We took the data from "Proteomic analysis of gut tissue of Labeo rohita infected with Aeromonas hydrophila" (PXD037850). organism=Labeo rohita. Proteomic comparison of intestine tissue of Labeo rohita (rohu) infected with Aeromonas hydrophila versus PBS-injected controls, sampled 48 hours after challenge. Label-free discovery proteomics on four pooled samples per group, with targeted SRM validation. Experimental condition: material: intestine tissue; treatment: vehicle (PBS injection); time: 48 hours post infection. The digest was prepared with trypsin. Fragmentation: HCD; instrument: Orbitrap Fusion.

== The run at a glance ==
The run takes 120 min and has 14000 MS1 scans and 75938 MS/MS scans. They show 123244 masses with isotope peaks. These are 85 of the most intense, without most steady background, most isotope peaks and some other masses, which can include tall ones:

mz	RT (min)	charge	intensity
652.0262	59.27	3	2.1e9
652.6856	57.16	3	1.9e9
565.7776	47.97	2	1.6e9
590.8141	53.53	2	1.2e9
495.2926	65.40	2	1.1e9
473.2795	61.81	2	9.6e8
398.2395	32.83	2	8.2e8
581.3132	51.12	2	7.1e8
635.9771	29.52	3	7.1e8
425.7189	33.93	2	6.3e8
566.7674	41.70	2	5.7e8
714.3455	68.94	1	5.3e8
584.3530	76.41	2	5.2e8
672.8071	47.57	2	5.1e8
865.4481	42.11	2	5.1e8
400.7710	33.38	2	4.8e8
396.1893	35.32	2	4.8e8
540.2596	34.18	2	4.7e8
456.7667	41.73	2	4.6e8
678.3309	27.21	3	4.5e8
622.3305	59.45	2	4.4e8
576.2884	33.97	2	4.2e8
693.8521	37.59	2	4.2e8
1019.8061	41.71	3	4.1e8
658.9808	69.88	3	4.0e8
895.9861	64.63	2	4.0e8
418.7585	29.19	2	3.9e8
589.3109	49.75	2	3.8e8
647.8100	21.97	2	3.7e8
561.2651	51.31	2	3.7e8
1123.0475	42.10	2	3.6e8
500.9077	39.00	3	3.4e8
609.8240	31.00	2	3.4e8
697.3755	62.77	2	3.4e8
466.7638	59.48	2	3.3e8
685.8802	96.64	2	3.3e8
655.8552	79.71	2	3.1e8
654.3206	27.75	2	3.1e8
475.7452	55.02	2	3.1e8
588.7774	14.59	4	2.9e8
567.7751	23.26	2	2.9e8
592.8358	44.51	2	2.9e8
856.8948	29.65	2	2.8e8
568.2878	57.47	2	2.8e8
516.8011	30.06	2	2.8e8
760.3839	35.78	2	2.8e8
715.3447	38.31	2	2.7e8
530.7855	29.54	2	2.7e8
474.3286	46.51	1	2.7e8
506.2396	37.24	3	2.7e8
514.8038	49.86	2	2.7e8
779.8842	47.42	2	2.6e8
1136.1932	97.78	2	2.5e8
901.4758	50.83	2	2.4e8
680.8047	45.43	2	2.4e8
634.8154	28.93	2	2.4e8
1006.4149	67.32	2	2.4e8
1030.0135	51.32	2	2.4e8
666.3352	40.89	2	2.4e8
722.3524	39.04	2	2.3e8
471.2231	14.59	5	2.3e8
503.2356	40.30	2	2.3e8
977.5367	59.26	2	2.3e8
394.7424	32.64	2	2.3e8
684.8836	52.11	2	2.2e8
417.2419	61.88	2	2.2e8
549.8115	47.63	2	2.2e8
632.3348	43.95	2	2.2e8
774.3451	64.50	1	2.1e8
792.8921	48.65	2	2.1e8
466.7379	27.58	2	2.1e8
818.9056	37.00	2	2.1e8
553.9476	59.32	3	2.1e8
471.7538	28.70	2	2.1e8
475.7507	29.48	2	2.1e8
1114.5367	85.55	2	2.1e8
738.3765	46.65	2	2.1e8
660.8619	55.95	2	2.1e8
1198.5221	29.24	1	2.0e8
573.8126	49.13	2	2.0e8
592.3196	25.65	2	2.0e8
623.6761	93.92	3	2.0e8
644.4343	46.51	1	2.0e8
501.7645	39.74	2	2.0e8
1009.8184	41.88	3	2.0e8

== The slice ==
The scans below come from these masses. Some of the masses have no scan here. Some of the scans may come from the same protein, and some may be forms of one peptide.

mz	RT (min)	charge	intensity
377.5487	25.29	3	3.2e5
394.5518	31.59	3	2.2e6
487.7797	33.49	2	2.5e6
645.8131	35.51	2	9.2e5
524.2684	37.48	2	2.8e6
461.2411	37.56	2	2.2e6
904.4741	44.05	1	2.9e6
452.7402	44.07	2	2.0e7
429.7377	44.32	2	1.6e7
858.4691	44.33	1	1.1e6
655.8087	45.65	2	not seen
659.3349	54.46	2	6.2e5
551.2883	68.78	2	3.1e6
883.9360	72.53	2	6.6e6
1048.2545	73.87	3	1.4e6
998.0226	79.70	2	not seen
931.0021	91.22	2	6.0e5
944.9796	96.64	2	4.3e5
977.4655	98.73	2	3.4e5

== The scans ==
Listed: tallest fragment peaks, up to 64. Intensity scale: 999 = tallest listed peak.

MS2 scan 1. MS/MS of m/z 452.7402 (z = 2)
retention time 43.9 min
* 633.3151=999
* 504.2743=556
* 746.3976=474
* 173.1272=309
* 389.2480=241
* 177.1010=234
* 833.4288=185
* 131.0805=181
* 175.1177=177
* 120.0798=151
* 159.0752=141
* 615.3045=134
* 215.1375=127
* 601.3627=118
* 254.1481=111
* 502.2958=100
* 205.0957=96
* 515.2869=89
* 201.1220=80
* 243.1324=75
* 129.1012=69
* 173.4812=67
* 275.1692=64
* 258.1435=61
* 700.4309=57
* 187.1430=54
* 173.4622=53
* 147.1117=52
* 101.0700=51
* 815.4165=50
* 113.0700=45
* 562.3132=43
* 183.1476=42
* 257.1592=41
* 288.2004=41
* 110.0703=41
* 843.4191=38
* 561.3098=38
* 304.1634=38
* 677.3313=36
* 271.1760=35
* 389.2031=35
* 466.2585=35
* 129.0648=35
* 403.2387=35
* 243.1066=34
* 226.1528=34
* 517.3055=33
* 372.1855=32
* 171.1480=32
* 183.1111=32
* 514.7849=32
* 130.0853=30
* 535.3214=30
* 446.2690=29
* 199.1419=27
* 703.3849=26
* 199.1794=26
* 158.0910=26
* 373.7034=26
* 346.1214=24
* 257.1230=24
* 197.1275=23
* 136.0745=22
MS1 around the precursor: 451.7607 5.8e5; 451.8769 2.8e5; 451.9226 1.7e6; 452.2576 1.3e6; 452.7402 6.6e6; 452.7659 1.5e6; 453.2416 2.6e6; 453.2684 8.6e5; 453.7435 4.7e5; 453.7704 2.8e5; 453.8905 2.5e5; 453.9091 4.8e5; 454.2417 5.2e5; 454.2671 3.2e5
Peak assignments: 175.1177 = y1 +R, 288.2004 = y2 +L, 389.2480 = y3 +T, 504.2743 = y4 +D, 633.3151 = y5 +E, 746.3976 = y6 +L, 373.7034 = y6^2+, 833.4288 = y7 +S, 159.0752 = b2 +AS, 158.0910 = y1-17, 271.1760 = y2-17, 615.3045 = y5-18, 815.4165 = y7-18, 254.1481 = b3-18, 131.0805 = a2, 173.1272 = int(SL-28), 183.1111 = int(SL-18), 187.1430 = int(TL-28), 197.1275 = int(TL-18), 201.1220 = int(SL), 215.1375 = int(TL), 243.1324 = int(LE), 346.1214 = int(EDT)
Top hit: ASLEDTLR
Certainty: confident, 99%

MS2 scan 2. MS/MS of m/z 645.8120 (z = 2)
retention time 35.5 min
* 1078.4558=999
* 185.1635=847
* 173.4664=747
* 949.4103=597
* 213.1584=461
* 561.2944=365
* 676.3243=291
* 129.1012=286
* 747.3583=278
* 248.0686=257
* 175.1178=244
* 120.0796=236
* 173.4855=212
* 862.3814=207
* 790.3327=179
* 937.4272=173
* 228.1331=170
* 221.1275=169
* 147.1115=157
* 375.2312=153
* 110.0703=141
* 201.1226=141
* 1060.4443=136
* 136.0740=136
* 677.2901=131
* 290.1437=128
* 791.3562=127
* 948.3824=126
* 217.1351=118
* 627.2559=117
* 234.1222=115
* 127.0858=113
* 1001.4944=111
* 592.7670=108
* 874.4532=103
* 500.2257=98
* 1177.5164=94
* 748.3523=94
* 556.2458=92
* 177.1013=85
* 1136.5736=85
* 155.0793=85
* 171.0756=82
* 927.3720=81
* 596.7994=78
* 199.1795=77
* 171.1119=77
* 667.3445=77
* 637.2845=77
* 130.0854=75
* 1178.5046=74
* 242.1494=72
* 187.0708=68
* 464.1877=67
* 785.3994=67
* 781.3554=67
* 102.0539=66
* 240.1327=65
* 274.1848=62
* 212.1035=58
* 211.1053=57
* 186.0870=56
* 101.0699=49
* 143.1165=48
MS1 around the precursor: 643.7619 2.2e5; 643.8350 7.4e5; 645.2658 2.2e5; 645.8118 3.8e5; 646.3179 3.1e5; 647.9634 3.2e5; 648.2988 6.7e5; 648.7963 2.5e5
Peak assignments: 175.1178 = y1 +R, 274.1848 = y2 +V, 375.2312 = y3 +T, 561.2944 = y5 +AD, 676.3243 = y6 +D, 747.3583 = y7 +A, 862.3814 = y8 +D, 949.4103 = y9 +S, 1078.4558 = y10 +E, 1177.5164 = y11 +V, 213.1584 = b2 +LV, 1060.4443 = y10-18, 185.1635 = a2, 187.0708 = int(DA), 201.1226 = int(TV), 102.0539 = E immonium
Top hit: LVESDADADTVR
Certainty: confident, 99%

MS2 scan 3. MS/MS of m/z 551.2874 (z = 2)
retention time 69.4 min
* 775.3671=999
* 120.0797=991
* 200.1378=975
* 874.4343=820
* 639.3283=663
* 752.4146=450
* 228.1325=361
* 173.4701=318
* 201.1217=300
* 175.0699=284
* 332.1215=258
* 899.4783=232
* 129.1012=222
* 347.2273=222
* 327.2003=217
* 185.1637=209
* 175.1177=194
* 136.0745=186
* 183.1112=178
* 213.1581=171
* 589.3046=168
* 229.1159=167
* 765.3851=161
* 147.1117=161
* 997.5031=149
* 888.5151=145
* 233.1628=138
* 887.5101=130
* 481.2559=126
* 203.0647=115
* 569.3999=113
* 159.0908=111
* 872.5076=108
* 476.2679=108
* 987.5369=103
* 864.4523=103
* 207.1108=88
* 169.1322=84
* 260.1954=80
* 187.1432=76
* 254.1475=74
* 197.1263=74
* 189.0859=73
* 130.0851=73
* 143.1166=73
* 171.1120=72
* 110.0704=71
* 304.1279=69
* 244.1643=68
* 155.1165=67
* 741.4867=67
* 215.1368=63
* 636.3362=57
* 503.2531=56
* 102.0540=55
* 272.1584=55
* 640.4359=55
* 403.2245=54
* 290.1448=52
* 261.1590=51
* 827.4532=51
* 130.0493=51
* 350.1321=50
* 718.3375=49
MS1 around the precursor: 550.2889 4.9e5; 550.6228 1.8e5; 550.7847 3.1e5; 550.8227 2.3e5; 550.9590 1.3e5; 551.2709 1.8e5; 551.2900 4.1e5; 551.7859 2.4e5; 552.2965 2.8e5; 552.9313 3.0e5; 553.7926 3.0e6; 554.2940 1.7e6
Peak assignments: 175.1177 = y1 +R, 290.1448 = y2 +D, 403.2245 = y3 +I, 589.3046 = y4 +W, 775.3671 = y6 +GE, 874.4343 = y7 +V, 228.1325 = b2 +NL, 327.2003 = b3 +V, 200.1378 = a2, 102.0540 = E immonium, 159.0908 = W immonium
Top hit: NLVGEWIDR
Certainty: confident, 99%

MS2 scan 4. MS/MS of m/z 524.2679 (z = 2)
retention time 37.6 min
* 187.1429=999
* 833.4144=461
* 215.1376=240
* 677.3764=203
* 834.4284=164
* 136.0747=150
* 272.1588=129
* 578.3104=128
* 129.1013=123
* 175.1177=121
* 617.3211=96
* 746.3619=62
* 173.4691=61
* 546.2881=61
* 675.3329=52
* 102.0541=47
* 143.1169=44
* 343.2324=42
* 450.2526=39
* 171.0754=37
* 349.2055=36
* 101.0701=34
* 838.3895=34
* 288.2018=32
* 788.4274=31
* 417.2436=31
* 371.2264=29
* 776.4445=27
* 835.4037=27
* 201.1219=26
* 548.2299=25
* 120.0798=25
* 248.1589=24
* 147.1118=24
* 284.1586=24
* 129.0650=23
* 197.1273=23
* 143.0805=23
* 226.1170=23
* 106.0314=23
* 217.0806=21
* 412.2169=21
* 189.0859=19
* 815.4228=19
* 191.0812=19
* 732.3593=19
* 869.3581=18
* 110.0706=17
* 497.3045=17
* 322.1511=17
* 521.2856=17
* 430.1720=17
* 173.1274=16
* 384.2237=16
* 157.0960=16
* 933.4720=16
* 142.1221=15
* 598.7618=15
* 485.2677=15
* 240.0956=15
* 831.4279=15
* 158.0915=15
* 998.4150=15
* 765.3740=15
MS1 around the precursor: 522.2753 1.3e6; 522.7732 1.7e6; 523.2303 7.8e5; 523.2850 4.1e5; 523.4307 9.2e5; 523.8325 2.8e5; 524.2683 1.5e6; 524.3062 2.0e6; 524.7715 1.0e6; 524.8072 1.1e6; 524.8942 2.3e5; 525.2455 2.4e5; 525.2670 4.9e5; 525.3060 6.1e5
Peak assignments: 175.1177 = y1 +R, 417.2436 = y3 +IE, 546.2881 = y4 +E, 617.3211 = y5 +A, 746.3619 = y6 +E, 215.1376 = b2 +TL, 158.0915 = y1-17, 197.1273 = b2-18, 284.1586 = b3-18, 187.1429 = a2, 173.1274 = int(LS-28), 189.0859 = int(SE-28), 201.1219 = int(LS), 217.0806 = int(SE), 102.0541 = E immonium
Top hit: TLSEAEIER
Certainty: confident, 99%
Further peaks fit a co-eluting peptide: TLGVVGATTTK, 2+, precursor 524.31. Ions: 147.1118 = y1, 248.1589 = y2, 272.1588 = b3, 349.2055 = y3, 371.2264 = b4, 450.2526 = y4, 521.2856 = y5, 578.3104 = y6, 677.3764 = y7, 776.4445 = y8

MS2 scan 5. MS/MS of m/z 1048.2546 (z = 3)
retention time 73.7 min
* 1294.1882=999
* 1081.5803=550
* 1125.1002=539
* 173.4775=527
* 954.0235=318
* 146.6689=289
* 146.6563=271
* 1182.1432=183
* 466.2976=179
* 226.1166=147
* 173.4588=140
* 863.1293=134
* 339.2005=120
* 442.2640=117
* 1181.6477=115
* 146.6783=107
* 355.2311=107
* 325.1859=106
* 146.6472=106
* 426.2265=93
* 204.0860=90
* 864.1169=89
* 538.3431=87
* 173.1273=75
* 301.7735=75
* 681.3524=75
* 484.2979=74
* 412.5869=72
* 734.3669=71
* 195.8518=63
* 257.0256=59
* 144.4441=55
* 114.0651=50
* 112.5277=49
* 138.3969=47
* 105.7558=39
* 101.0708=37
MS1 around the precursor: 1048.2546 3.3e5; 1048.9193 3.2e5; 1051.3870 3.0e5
Peak assignments: 954.0235 = y19^2+, 1081.5803 = y22^2+ +PSA, 1125.1002 = y23^2+ +S, 1181.6477 = y24^2+ +I, 1294.1882 = y26^2+ +PQ, 355.2311 = b4, 442.2640 = b5 +S, 226.1166 = int(PQ), 339.2005 = int(LPQ), 101.0708 = Q immonium, 1182.1432 = y24^2+ iso1
Top hit: VLAASLPQISPSAPPPTASISPPPRPPGPVSR at M+1
Certainty: tentative, 60%

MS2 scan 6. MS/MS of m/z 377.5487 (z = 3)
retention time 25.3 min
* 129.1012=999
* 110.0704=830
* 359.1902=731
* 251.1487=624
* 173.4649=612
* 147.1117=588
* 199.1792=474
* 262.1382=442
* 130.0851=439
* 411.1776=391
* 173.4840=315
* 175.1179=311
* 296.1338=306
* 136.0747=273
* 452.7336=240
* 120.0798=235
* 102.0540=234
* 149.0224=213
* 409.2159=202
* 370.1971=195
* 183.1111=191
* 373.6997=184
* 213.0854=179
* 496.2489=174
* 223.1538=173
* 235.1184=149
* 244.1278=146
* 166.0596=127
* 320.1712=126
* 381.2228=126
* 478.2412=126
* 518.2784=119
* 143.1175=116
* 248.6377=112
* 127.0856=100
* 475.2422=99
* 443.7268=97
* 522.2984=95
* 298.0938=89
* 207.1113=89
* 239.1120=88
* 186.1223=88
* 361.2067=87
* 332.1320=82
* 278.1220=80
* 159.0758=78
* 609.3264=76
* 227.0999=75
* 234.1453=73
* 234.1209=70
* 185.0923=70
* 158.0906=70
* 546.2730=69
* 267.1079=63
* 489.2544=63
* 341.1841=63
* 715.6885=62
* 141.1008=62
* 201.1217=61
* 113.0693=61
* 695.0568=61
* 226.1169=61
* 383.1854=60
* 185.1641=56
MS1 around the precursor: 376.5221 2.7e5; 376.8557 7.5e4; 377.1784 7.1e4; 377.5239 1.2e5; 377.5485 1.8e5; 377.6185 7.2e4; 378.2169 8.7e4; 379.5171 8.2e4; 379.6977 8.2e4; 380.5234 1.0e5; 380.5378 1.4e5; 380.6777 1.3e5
Peak assignments: 147.1117 = y1 +K, 262.1382 = y2 +D, 359.1902 = y3 +P, 496.2489 = y4 +H, 609.3264 = y5 +L, 373.6997 = y6^2+ +H, 452.7336 = y8^2+ +GT, 522.2984 = b5, 129.1012 = y1-18, 130.0851 = y1-17, 244.1278 = y2-18, 341.1841 = y3-18, 478.2412 = y4-18, 443.7268 = y8-18^2+, 199.1792 = a2, 278.1220 = int(GTH-18), 296.1338 = int(GTH), 409.2159 = int(LGTH), 489.2544 = int(THLH), 110.0704 = H immonium
Top hit: LLGTHLHPDK
Certainty: confident, 99%

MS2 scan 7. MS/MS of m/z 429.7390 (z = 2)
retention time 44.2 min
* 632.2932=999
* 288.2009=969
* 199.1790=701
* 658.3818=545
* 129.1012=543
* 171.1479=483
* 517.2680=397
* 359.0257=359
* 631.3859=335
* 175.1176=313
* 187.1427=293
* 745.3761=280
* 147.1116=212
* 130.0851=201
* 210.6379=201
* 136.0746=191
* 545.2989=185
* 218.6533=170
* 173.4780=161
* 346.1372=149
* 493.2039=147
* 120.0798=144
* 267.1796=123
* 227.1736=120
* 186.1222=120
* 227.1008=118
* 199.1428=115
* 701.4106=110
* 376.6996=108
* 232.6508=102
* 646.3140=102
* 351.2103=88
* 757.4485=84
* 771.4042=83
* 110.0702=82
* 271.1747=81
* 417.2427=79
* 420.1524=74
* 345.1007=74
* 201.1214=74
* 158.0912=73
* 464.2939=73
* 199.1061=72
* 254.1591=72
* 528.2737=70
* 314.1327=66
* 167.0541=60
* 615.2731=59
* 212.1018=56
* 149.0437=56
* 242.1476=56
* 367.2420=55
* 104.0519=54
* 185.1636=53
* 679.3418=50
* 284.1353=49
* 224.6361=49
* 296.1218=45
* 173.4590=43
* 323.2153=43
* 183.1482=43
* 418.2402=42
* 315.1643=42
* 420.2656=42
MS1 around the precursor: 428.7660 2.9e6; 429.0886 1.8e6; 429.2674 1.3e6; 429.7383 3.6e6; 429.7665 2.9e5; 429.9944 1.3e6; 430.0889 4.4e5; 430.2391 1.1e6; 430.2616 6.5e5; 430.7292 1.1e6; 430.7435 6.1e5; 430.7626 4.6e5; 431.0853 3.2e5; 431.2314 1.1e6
Peak assignments: 175.1176 = y1 +R, 288.2009 = y2 +L, 517.2680 = y5 +GGD, 632.2932 = y6 +D, 745.3761 = y7 +L, 227.1736 = b2 +LL, 158.0912 = y1-17, 271.1747 = y2-17, 615.2731 = y6-17, 199.1790 = a2, 345.1007 = int(DGGD)
Top hit: LLDGGDLR
Certainty: confident, 99%

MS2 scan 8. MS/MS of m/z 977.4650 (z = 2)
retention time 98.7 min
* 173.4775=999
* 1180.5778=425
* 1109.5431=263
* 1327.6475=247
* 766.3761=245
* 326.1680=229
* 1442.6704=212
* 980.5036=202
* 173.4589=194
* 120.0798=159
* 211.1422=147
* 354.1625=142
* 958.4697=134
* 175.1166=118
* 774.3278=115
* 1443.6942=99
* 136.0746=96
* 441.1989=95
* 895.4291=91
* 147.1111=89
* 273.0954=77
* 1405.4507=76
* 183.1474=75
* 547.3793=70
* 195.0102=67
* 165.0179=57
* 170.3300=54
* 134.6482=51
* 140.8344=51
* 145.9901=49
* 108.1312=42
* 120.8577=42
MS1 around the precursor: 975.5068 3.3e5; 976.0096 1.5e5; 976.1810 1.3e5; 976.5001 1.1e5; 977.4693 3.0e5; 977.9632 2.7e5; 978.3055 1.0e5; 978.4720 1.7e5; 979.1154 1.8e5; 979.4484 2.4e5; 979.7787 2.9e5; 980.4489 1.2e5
Peak assignments: 175.1166 = y1 +R, 766.3761 = y6, 980.5036 = y8 +TI, 1109.5431 = y9 +E, 1180.5778 = y10 +A, 1327.6475 = y11 +F, 1442.6704 = y12 +D, 774.3278 = b7, 183.1474 = int(PL-28), 211.1422 = int(PL), 326.1680 = int(DPL), 120.0798 = F immonium, 136.0746 = Y immonium
Top hit: GEDPLDFAETIYNNTVR
Certainty: fairly confident, 90%

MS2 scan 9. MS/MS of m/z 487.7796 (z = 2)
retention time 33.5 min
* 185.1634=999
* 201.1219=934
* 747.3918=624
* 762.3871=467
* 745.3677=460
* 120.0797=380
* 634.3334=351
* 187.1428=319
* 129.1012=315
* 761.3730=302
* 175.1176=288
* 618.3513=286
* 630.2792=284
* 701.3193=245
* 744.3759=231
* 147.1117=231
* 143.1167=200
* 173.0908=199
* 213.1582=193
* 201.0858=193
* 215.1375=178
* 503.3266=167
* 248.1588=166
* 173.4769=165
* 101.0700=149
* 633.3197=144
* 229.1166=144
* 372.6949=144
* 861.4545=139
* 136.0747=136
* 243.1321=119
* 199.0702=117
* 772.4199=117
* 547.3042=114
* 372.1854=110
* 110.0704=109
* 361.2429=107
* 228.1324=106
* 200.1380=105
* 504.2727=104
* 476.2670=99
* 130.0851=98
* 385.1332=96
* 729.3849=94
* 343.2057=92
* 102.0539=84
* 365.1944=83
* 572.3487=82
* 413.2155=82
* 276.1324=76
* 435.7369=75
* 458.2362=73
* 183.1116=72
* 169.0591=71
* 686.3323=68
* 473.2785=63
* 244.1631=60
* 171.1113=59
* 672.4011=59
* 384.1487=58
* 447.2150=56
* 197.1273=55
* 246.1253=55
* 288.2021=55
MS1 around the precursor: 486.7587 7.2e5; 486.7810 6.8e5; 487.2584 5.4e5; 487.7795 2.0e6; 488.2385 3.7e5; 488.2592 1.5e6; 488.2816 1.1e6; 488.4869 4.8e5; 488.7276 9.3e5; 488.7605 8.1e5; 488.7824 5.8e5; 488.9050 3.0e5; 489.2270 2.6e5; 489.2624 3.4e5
Peak assignments: 147.1117 = y1 +K, 248.1588 = y2 +T, 361.2429 = y3 +L, 476.2670 = y4 +D, 547.3042 = y5 +A, 634.3334 = y6 +S, 762.3871 = y7 +Q, 861.4545 = y8 +V, 213.1582 = b2 +LV, 129.1012 = y1-18, 130.0851 = y1-17, 744.3759 = y7-18, 745.3677 = y7-17, 372.6949 = y7-18^2+, 185.1634 = a2, 101.0700 = Q immonium
Top hit: LVQSADLTK
Certainty: confident, 99%

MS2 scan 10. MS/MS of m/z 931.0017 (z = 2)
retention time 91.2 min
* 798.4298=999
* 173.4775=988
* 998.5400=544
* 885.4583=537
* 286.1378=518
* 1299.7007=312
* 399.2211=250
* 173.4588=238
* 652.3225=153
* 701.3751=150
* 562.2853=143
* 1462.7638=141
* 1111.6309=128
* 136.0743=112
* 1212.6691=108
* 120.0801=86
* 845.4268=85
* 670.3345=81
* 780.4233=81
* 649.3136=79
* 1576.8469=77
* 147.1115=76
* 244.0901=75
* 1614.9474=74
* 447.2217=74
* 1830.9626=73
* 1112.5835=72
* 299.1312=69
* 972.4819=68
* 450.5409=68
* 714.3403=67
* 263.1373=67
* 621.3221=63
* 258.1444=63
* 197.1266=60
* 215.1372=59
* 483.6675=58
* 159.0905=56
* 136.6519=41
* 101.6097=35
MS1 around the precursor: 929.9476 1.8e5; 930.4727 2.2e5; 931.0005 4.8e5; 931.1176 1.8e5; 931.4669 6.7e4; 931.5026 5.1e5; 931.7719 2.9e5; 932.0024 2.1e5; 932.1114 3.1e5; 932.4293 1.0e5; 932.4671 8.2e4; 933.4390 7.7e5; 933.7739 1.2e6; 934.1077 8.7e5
Peak assignments: 147.1115 = y1 +K, 701.3751 = y6, 798.4298 = y7 +P, 885.4583 = y8 +S, 998.5400 = y9 +L, 1111.6309 = y10 +I, 1212.6691 = y11 +T, 1299.7007 = y12 +S, 1462.7638 = y13 +Y, 286.1378 = b3 +DGI, 399.2211 = b4 +L, 562.2853 = b5 +Y, 649.3136 = b6 +S, 780.4233 = y7-18, 845.4268 = b8-18, 258.1444 = a3, 621.3221 = a6, 197.1266 = int(TI-18), 215.1372 = int(TI), 652.3225 = int(PPQTLD), 136.0743 = Y immonium
Top hit: DGILYSTILSPPQTLDK
Certainty: confident, 99%

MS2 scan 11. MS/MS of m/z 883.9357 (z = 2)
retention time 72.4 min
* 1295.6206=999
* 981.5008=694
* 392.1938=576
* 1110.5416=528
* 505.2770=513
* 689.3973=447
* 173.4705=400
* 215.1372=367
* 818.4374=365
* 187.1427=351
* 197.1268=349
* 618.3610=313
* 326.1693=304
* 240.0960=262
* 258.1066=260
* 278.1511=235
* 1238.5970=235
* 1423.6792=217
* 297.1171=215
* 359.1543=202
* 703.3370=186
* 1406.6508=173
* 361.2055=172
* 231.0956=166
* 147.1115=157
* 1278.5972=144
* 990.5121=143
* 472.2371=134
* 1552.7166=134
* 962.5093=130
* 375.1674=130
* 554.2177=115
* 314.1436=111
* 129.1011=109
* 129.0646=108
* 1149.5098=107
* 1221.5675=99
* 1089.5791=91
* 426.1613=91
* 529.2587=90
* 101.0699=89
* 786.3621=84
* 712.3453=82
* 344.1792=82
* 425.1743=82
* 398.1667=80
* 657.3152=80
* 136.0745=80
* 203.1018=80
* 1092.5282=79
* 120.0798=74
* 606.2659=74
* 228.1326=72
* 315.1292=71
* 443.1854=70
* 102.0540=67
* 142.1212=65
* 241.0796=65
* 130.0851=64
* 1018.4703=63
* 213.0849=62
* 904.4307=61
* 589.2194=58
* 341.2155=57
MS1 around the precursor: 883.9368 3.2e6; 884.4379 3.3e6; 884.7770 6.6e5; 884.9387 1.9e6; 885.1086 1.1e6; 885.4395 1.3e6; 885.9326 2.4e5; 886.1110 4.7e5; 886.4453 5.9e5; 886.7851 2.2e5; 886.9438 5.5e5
Peak assignments: 147.1115 = y1 +K, 278.1511 = y2 +M, 392.1938 = y3 +N, 505.2770 = y4 +L, 618.3610 = y5 +L, 689.3973 = y6 +A, 818.4374 = y7 +E, 981.5008 = y8 +Y, 1110.5416 = y9 +E, 1238.5970 = y10 +Q, 1295.6206 = y11 +G, 1423.6792 = y12 +Q, 712.3453 = y12^2+, 1552.7166 = y13 +E, 215.1372 = b2 +IT, 344.1792 = b3 +E, 472.2371 = b4 +Q, 529.2587 = b5 +G, 657.3152 = b6 +Q, 786.3621 = b7 +E, 129.1011 = y1-18, 130.0851 = y1-17, 375.1674 = y3-17, 1092.5282 = y9-18, 1221.5675 = y10-17, 1278.5972 = y11-17, 1406.6508 = y12-17, 703.3370 = y12-18^2+, 197.1268 = b2-18, 326.1693 = b3-18, 187.1427 = a2, 203.1018 = int(TE-28), 213.0849 = int(TE-18), 228.1326 = int(LN), 231.0956 = int(TE), 240.0960 = int(EQ-18), 258.1066 = int(EQ), 297.1171 = int(EQG-18), 314.1436 = int(QGQ), 315.1292 = int(EQG), 341.2155 = int(LLN), 359.1543 = int(TEQ), 443.1854 = int(EQGQ), 101.0699 = Q immonium, 102.0540 = E immonium, 136.0745 = Y immonium
Top hit: ITEQGQEYEALLNMK
Certainty: confident, 99%

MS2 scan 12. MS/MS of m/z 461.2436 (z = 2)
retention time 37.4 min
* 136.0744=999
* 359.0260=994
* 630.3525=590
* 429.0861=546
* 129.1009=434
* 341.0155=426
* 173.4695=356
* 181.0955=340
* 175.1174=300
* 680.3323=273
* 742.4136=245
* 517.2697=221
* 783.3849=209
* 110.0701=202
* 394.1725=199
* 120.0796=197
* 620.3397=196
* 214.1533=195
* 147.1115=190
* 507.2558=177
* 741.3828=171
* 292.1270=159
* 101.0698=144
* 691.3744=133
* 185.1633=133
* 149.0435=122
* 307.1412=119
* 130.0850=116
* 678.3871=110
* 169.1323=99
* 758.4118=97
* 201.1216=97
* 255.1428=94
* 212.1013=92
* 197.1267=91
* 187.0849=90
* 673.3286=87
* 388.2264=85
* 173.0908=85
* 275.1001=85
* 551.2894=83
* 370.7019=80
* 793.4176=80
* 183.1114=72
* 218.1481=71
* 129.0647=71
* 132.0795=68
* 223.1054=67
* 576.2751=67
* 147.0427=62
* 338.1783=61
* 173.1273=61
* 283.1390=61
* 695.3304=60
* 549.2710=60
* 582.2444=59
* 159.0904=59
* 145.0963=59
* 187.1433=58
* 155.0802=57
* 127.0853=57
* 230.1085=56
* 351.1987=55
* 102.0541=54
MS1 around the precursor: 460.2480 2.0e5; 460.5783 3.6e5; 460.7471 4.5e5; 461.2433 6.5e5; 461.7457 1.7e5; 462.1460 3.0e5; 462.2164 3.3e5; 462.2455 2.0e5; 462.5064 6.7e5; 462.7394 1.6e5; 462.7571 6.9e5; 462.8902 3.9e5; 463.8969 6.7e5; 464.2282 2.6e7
Peak assignments: 175.1174 = y1 +R, 388.2264 = y3 +VN, 517.2697 = y4 +E, 630.3525 = y5 +I, 758.4118 = y6 +Q, 292.1270 = b2 +YQ, 741.3828 = y6-17, 370.7019 = y6-18^2+, 275.1001 = b2-17, 101.0698 = Q immonium, 102.0541 = E immonium, 136.0744 = Y immonium
Top hit: YQIEVNR
Certainty: fairly confident, 95%

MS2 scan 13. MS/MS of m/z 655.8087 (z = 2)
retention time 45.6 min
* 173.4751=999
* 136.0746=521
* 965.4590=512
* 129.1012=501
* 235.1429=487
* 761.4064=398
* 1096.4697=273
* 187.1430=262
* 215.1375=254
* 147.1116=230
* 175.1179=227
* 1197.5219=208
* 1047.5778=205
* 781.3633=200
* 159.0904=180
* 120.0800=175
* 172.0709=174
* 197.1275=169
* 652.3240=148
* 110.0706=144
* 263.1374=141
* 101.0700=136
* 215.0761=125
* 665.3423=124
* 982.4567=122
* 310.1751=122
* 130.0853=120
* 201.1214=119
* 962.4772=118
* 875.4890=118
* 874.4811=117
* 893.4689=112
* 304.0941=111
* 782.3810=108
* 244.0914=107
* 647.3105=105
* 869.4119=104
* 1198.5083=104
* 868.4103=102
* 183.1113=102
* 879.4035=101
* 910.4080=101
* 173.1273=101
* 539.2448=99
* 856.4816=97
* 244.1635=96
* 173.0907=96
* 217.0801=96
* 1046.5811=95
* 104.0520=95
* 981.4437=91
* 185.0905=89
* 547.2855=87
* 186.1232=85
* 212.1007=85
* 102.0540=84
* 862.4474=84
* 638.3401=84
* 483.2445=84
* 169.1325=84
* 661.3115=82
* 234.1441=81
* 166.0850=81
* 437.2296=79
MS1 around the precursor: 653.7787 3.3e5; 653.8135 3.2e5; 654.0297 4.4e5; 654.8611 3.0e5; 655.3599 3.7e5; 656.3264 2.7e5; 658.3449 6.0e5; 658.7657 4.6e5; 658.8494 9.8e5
Peak assignments: 147.1116 = y1 +K, 310.1751 = y2 +Y, 539.2448 = y4 +ND, 652.3240 = y5 +L, 781.3633 = y6 +E, 910.4080 = y7 +E, 981.4437 = y8 +A, 1096.4697 = y9 +D, 1197.5219 = y10 +T, 215.1375 = b2 +IT, 129.1012 = y1-18, 130.0853 = y1-17, 197.1275 = b2-18, 187.1430 = a2, 102.0540 = E immonium, 136.0746 = Y immonium
Top hit: ITDAEELNDYK
Certainty: confident, 99%

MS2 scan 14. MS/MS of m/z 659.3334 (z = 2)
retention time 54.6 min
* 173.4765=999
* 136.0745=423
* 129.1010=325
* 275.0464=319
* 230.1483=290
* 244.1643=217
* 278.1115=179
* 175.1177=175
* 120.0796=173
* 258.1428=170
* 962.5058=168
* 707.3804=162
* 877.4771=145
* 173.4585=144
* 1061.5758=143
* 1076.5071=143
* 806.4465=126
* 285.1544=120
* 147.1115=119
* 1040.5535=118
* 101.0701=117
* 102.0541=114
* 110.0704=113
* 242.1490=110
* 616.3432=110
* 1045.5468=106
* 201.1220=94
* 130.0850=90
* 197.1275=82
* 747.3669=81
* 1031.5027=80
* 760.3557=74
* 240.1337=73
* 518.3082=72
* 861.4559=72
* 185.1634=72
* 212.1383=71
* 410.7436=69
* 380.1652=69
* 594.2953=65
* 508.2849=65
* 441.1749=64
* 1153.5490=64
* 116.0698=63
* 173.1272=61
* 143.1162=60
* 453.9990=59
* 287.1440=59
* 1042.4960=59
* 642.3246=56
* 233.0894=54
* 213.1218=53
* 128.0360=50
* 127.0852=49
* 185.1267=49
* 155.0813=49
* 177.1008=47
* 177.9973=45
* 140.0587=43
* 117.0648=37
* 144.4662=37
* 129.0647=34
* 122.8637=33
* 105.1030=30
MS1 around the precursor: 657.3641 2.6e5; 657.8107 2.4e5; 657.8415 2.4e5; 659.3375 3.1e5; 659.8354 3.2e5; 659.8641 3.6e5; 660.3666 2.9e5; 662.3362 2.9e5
Peak assignments: 175.1177 = y1 +R, 594.2953 = y4 +QYQ, 707.3804 = y5 +I, 806.4465 = y6 +V, 877.4771 = y7 +A, 1040.5535 = y8 +Y, 278.1115 = b2 +YN, 441.1749 = b3 +Y, 101.0701 = Q immonium, 136.0745 = Y immonium
Top hit: YNYAVIQYQR
Certainty: confident, 99%

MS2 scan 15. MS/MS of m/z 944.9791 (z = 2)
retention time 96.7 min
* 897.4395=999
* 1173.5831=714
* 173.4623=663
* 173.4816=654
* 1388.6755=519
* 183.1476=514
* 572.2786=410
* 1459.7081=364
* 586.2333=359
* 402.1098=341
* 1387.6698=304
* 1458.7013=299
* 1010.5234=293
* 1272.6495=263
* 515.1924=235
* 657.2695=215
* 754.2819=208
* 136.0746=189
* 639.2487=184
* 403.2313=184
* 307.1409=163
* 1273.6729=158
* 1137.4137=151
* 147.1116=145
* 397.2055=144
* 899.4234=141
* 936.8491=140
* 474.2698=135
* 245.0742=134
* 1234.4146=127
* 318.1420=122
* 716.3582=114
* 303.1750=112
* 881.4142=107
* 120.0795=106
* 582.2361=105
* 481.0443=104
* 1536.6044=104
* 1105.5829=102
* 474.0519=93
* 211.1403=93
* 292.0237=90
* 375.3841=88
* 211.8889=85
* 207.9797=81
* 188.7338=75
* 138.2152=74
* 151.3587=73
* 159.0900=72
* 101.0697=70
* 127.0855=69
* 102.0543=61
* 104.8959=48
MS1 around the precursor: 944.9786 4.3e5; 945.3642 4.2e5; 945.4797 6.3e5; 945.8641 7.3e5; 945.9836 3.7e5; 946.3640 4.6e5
Peak assignments: 572.2786 = y4, 897.4395 = y7 +PLD, 1010.5234 = y8 +I, 1173.5831 = y9 +Y, 1272.6495 = y10 +V, 1387.6698 = y11 +D, 1458.7013 = y12 +A, 318.1420 = b3 +YGP, 716.3582 = b7, 397.2055 = int(PIAD), 120.0795 = F immonium, 136.0746 = Y immonium, 1459.7081 = y12 iso1
Top hit: YGPIADVYIPLDFYSR
Certainty: confident, 99%

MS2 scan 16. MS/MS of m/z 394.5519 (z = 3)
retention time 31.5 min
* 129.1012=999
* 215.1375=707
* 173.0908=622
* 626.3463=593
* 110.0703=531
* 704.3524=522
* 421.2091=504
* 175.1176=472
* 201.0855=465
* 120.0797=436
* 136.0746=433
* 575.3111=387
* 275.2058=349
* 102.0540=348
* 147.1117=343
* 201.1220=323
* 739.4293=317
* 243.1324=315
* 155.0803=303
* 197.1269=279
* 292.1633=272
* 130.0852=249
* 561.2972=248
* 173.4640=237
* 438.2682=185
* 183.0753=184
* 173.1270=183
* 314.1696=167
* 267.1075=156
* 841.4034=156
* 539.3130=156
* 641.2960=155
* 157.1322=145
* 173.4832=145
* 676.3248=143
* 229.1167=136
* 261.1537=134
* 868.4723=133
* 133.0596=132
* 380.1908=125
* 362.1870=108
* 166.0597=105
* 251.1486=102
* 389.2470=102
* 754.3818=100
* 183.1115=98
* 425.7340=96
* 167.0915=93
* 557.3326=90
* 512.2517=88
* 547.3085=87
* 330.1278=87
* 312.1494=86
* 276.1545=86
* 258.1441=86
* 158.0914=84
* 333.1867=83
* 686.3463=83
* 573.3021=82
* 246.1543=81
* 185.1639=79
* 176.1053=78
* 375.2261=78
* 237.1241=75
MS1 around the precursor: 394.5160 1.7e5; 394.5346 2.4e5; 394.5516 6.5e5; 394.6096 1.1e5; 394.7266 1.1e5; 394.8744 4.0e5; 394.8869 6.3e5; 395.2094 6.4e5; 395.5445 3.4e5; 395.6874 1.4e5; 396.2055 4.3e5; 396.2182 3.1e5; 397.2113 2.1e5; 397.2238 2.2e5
Peak assignments: 147.1117 = y1 +K, 275.2058 = y2 +K, 438.2682 = y3 +Y, 539.3130 = y4 +T, 626.3463 = y5 +S, 739.4293 = y6 +I, 868.4723 = y7 +E, 243.1324 = b2 +LE, 314.1696 = b3 +A, 129.1012 = y1-18, 130.0852 = y1-17, 261.1537 = y4-18^2+, 425.7340 = y7-18^2+, 215.1375 = a2, 330.1278 = int(EAE), 102.0540 = E immonium, 136.0746 = Y immonium
Top hit: LEAEISTYKK
Certainty: confident, 99%

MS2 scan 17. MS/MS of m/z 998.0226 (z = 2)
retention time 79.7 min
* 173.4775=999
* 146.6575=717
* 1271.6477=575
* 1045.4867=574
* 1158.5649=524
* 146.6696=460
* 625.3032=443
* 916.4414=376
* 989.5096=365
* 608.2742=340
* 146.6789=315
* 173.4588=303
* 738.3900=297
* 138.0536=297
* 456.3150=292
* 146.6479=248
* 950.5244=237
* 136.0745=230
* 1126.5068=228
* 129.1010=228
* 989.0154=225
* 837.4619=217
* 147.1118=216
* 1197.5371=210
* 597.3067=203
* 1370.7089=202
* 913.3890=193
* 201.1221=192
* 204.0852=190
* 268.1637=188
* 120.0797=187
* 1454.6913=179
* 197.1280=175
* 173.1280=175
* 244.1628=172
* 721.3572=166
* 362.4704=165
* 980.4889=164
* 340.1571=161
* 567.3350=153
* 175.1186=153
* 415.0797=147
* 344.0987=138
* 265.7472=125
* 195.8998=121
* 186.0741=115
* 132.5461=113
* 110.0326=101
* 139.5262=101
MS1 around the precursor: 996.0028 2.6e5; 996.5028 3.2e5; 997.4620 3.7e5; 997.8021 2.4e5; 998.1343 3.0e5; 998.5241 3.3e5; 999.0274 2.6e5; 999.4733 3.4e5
Peak assignments: 147.1118 = y1 +K, 456.3150 = y4 +PIV, 916.4414 = y8, 1045.4867 = y9 +E, 1158.5649 = y10 +I, 1271.6477 = y11 +L, 1370.7089 = y12 +V, 197.1280 = b2 +VP, 268.1637 = b3 +A, 625.3032 = b6 +GNW, 837.4619 = b8 +VL, 950.5244 = b9 +I, 129.1010 = y1-18, 567.3350 = y5-17, 608.2742 = b6-17, 597.3067 = a6, 989.0154 = precursor-18^2+, 989.5096 = precursor-17^2+, 340.1571 = int(PAGN)
Top hit: VPAGNWVLIEGC(+57.02)DQPIVK
Certainty: confident, 99%

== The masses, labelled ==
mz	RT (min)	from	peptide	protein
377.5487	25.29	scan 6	LLGTHLHPDK	Sulfotransferase (A0A498LLM4)
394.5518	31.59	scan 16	LEAEISTYKK	Type I cytoskeletal 18-like protein (A0A498L6M3)
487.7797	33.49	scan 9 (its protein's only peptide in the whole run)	LVQSADLTK	Glia maturation factor gamma-like protein (A0A498L6I2) (rests on one peptide)
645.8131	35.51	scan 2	LVESDADADTVR	Crooked neck-like protein 1 (A0ABQ8LNP3)
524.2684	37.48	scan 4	TLSEAEIER	Proteasome subunit alpha type (A0A498L1W8)
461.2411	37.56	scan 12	YQIEVNR	116 kDa U5 small nuclear ribonucleoprotein component (A0A498M6Y5)
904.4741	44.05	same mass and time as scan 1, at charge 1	ASLEDTLR	Type I cytoskeletal 18-like protein (A0A498L6M3)
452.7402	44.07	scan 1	ASLEDTLR	Type I cytoskeletal 18-like protein (A0A498L6M3)
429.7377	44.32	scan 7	LLDGGDLR	Type I cytoskeletal 18-like protein (A0A498L6M3)
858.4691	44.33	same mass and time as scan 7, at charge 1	LLDGGDLR	Type I cytoskeletal 18-like protein (A0A498L6M3)
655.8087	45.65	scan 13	ITDAEELNDYK	Crooked neck-like protein 1 (A0ABQ8LNP3)
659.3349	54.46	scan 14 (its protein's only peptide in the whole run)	YNYAVIQYQR	peptidylprolyl isomerase (A0ABQ8MLM3) (rests on one peptide)
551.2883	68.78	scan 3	NLVGEWIDR	Alkaline phosphatase (A0A498N1B0)
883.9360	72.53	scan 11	ITEQGQEYEALLNMK	Type I cytoskeletal 18-like protein (A0A498L6M3)
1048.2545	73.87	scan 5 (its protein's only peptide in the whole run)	VLAASLPQISPSAPPPTASISPPPRPPGPVSR at M+1 (uncertain)	28S ribosomal protein S36, mitochondrial (A0ABQ8MG05), if the peptide is right (rests on one peptide)
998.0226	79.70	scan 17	VPAGNWVLIEGC(+57.02)DQPIVK	116 kDa U5 small nuclear ribonucleoprotein component (A0A498M6Y5)
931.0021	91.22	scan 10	DGILYSTILSPPQTLDK	Sulfotransferase (A0A498LLM4)
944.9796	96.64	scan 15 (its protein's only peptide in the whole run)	YGPIADVYIPLDFYSR	Gap junction protein (A0ABQ8LRJ5) (rests on one peptide)
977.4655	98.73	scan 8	GEDPLDFAETIYNNTVR	Deoxyribonuclease TATDN1 (A0A498N0S3)

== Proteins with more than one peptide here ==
- Scans 1, 7, 11 and 16: 4 peptides of Type I cytoskeletal 18-like protein (ROHU_011715, A0A498L6M3). These scans cover residues 326-333, 364-378 and 381-398 of its 409 residues.
- Scans 2 and 13: 2 peptides of Crooked neck-like protein 1 (H4Q32_015167, A0ABQ8LNP3). These scans cover residues 103-113 and 386-397 of its 798 residues.
- Scans 6 and 10: 2 peptides of Sulfotransferase (ROHU_011762, A0A498LLM4). These scans cover residues 30-46 and 114-123 of its 302 residues.
- Scans 12 and 17: 2 peptides of 116 kDa U5 small nuclear ribonucleoprotein component (ROHU_037237, A0A498M6Y5). These scans cover residues 528-552 of its 963 residues.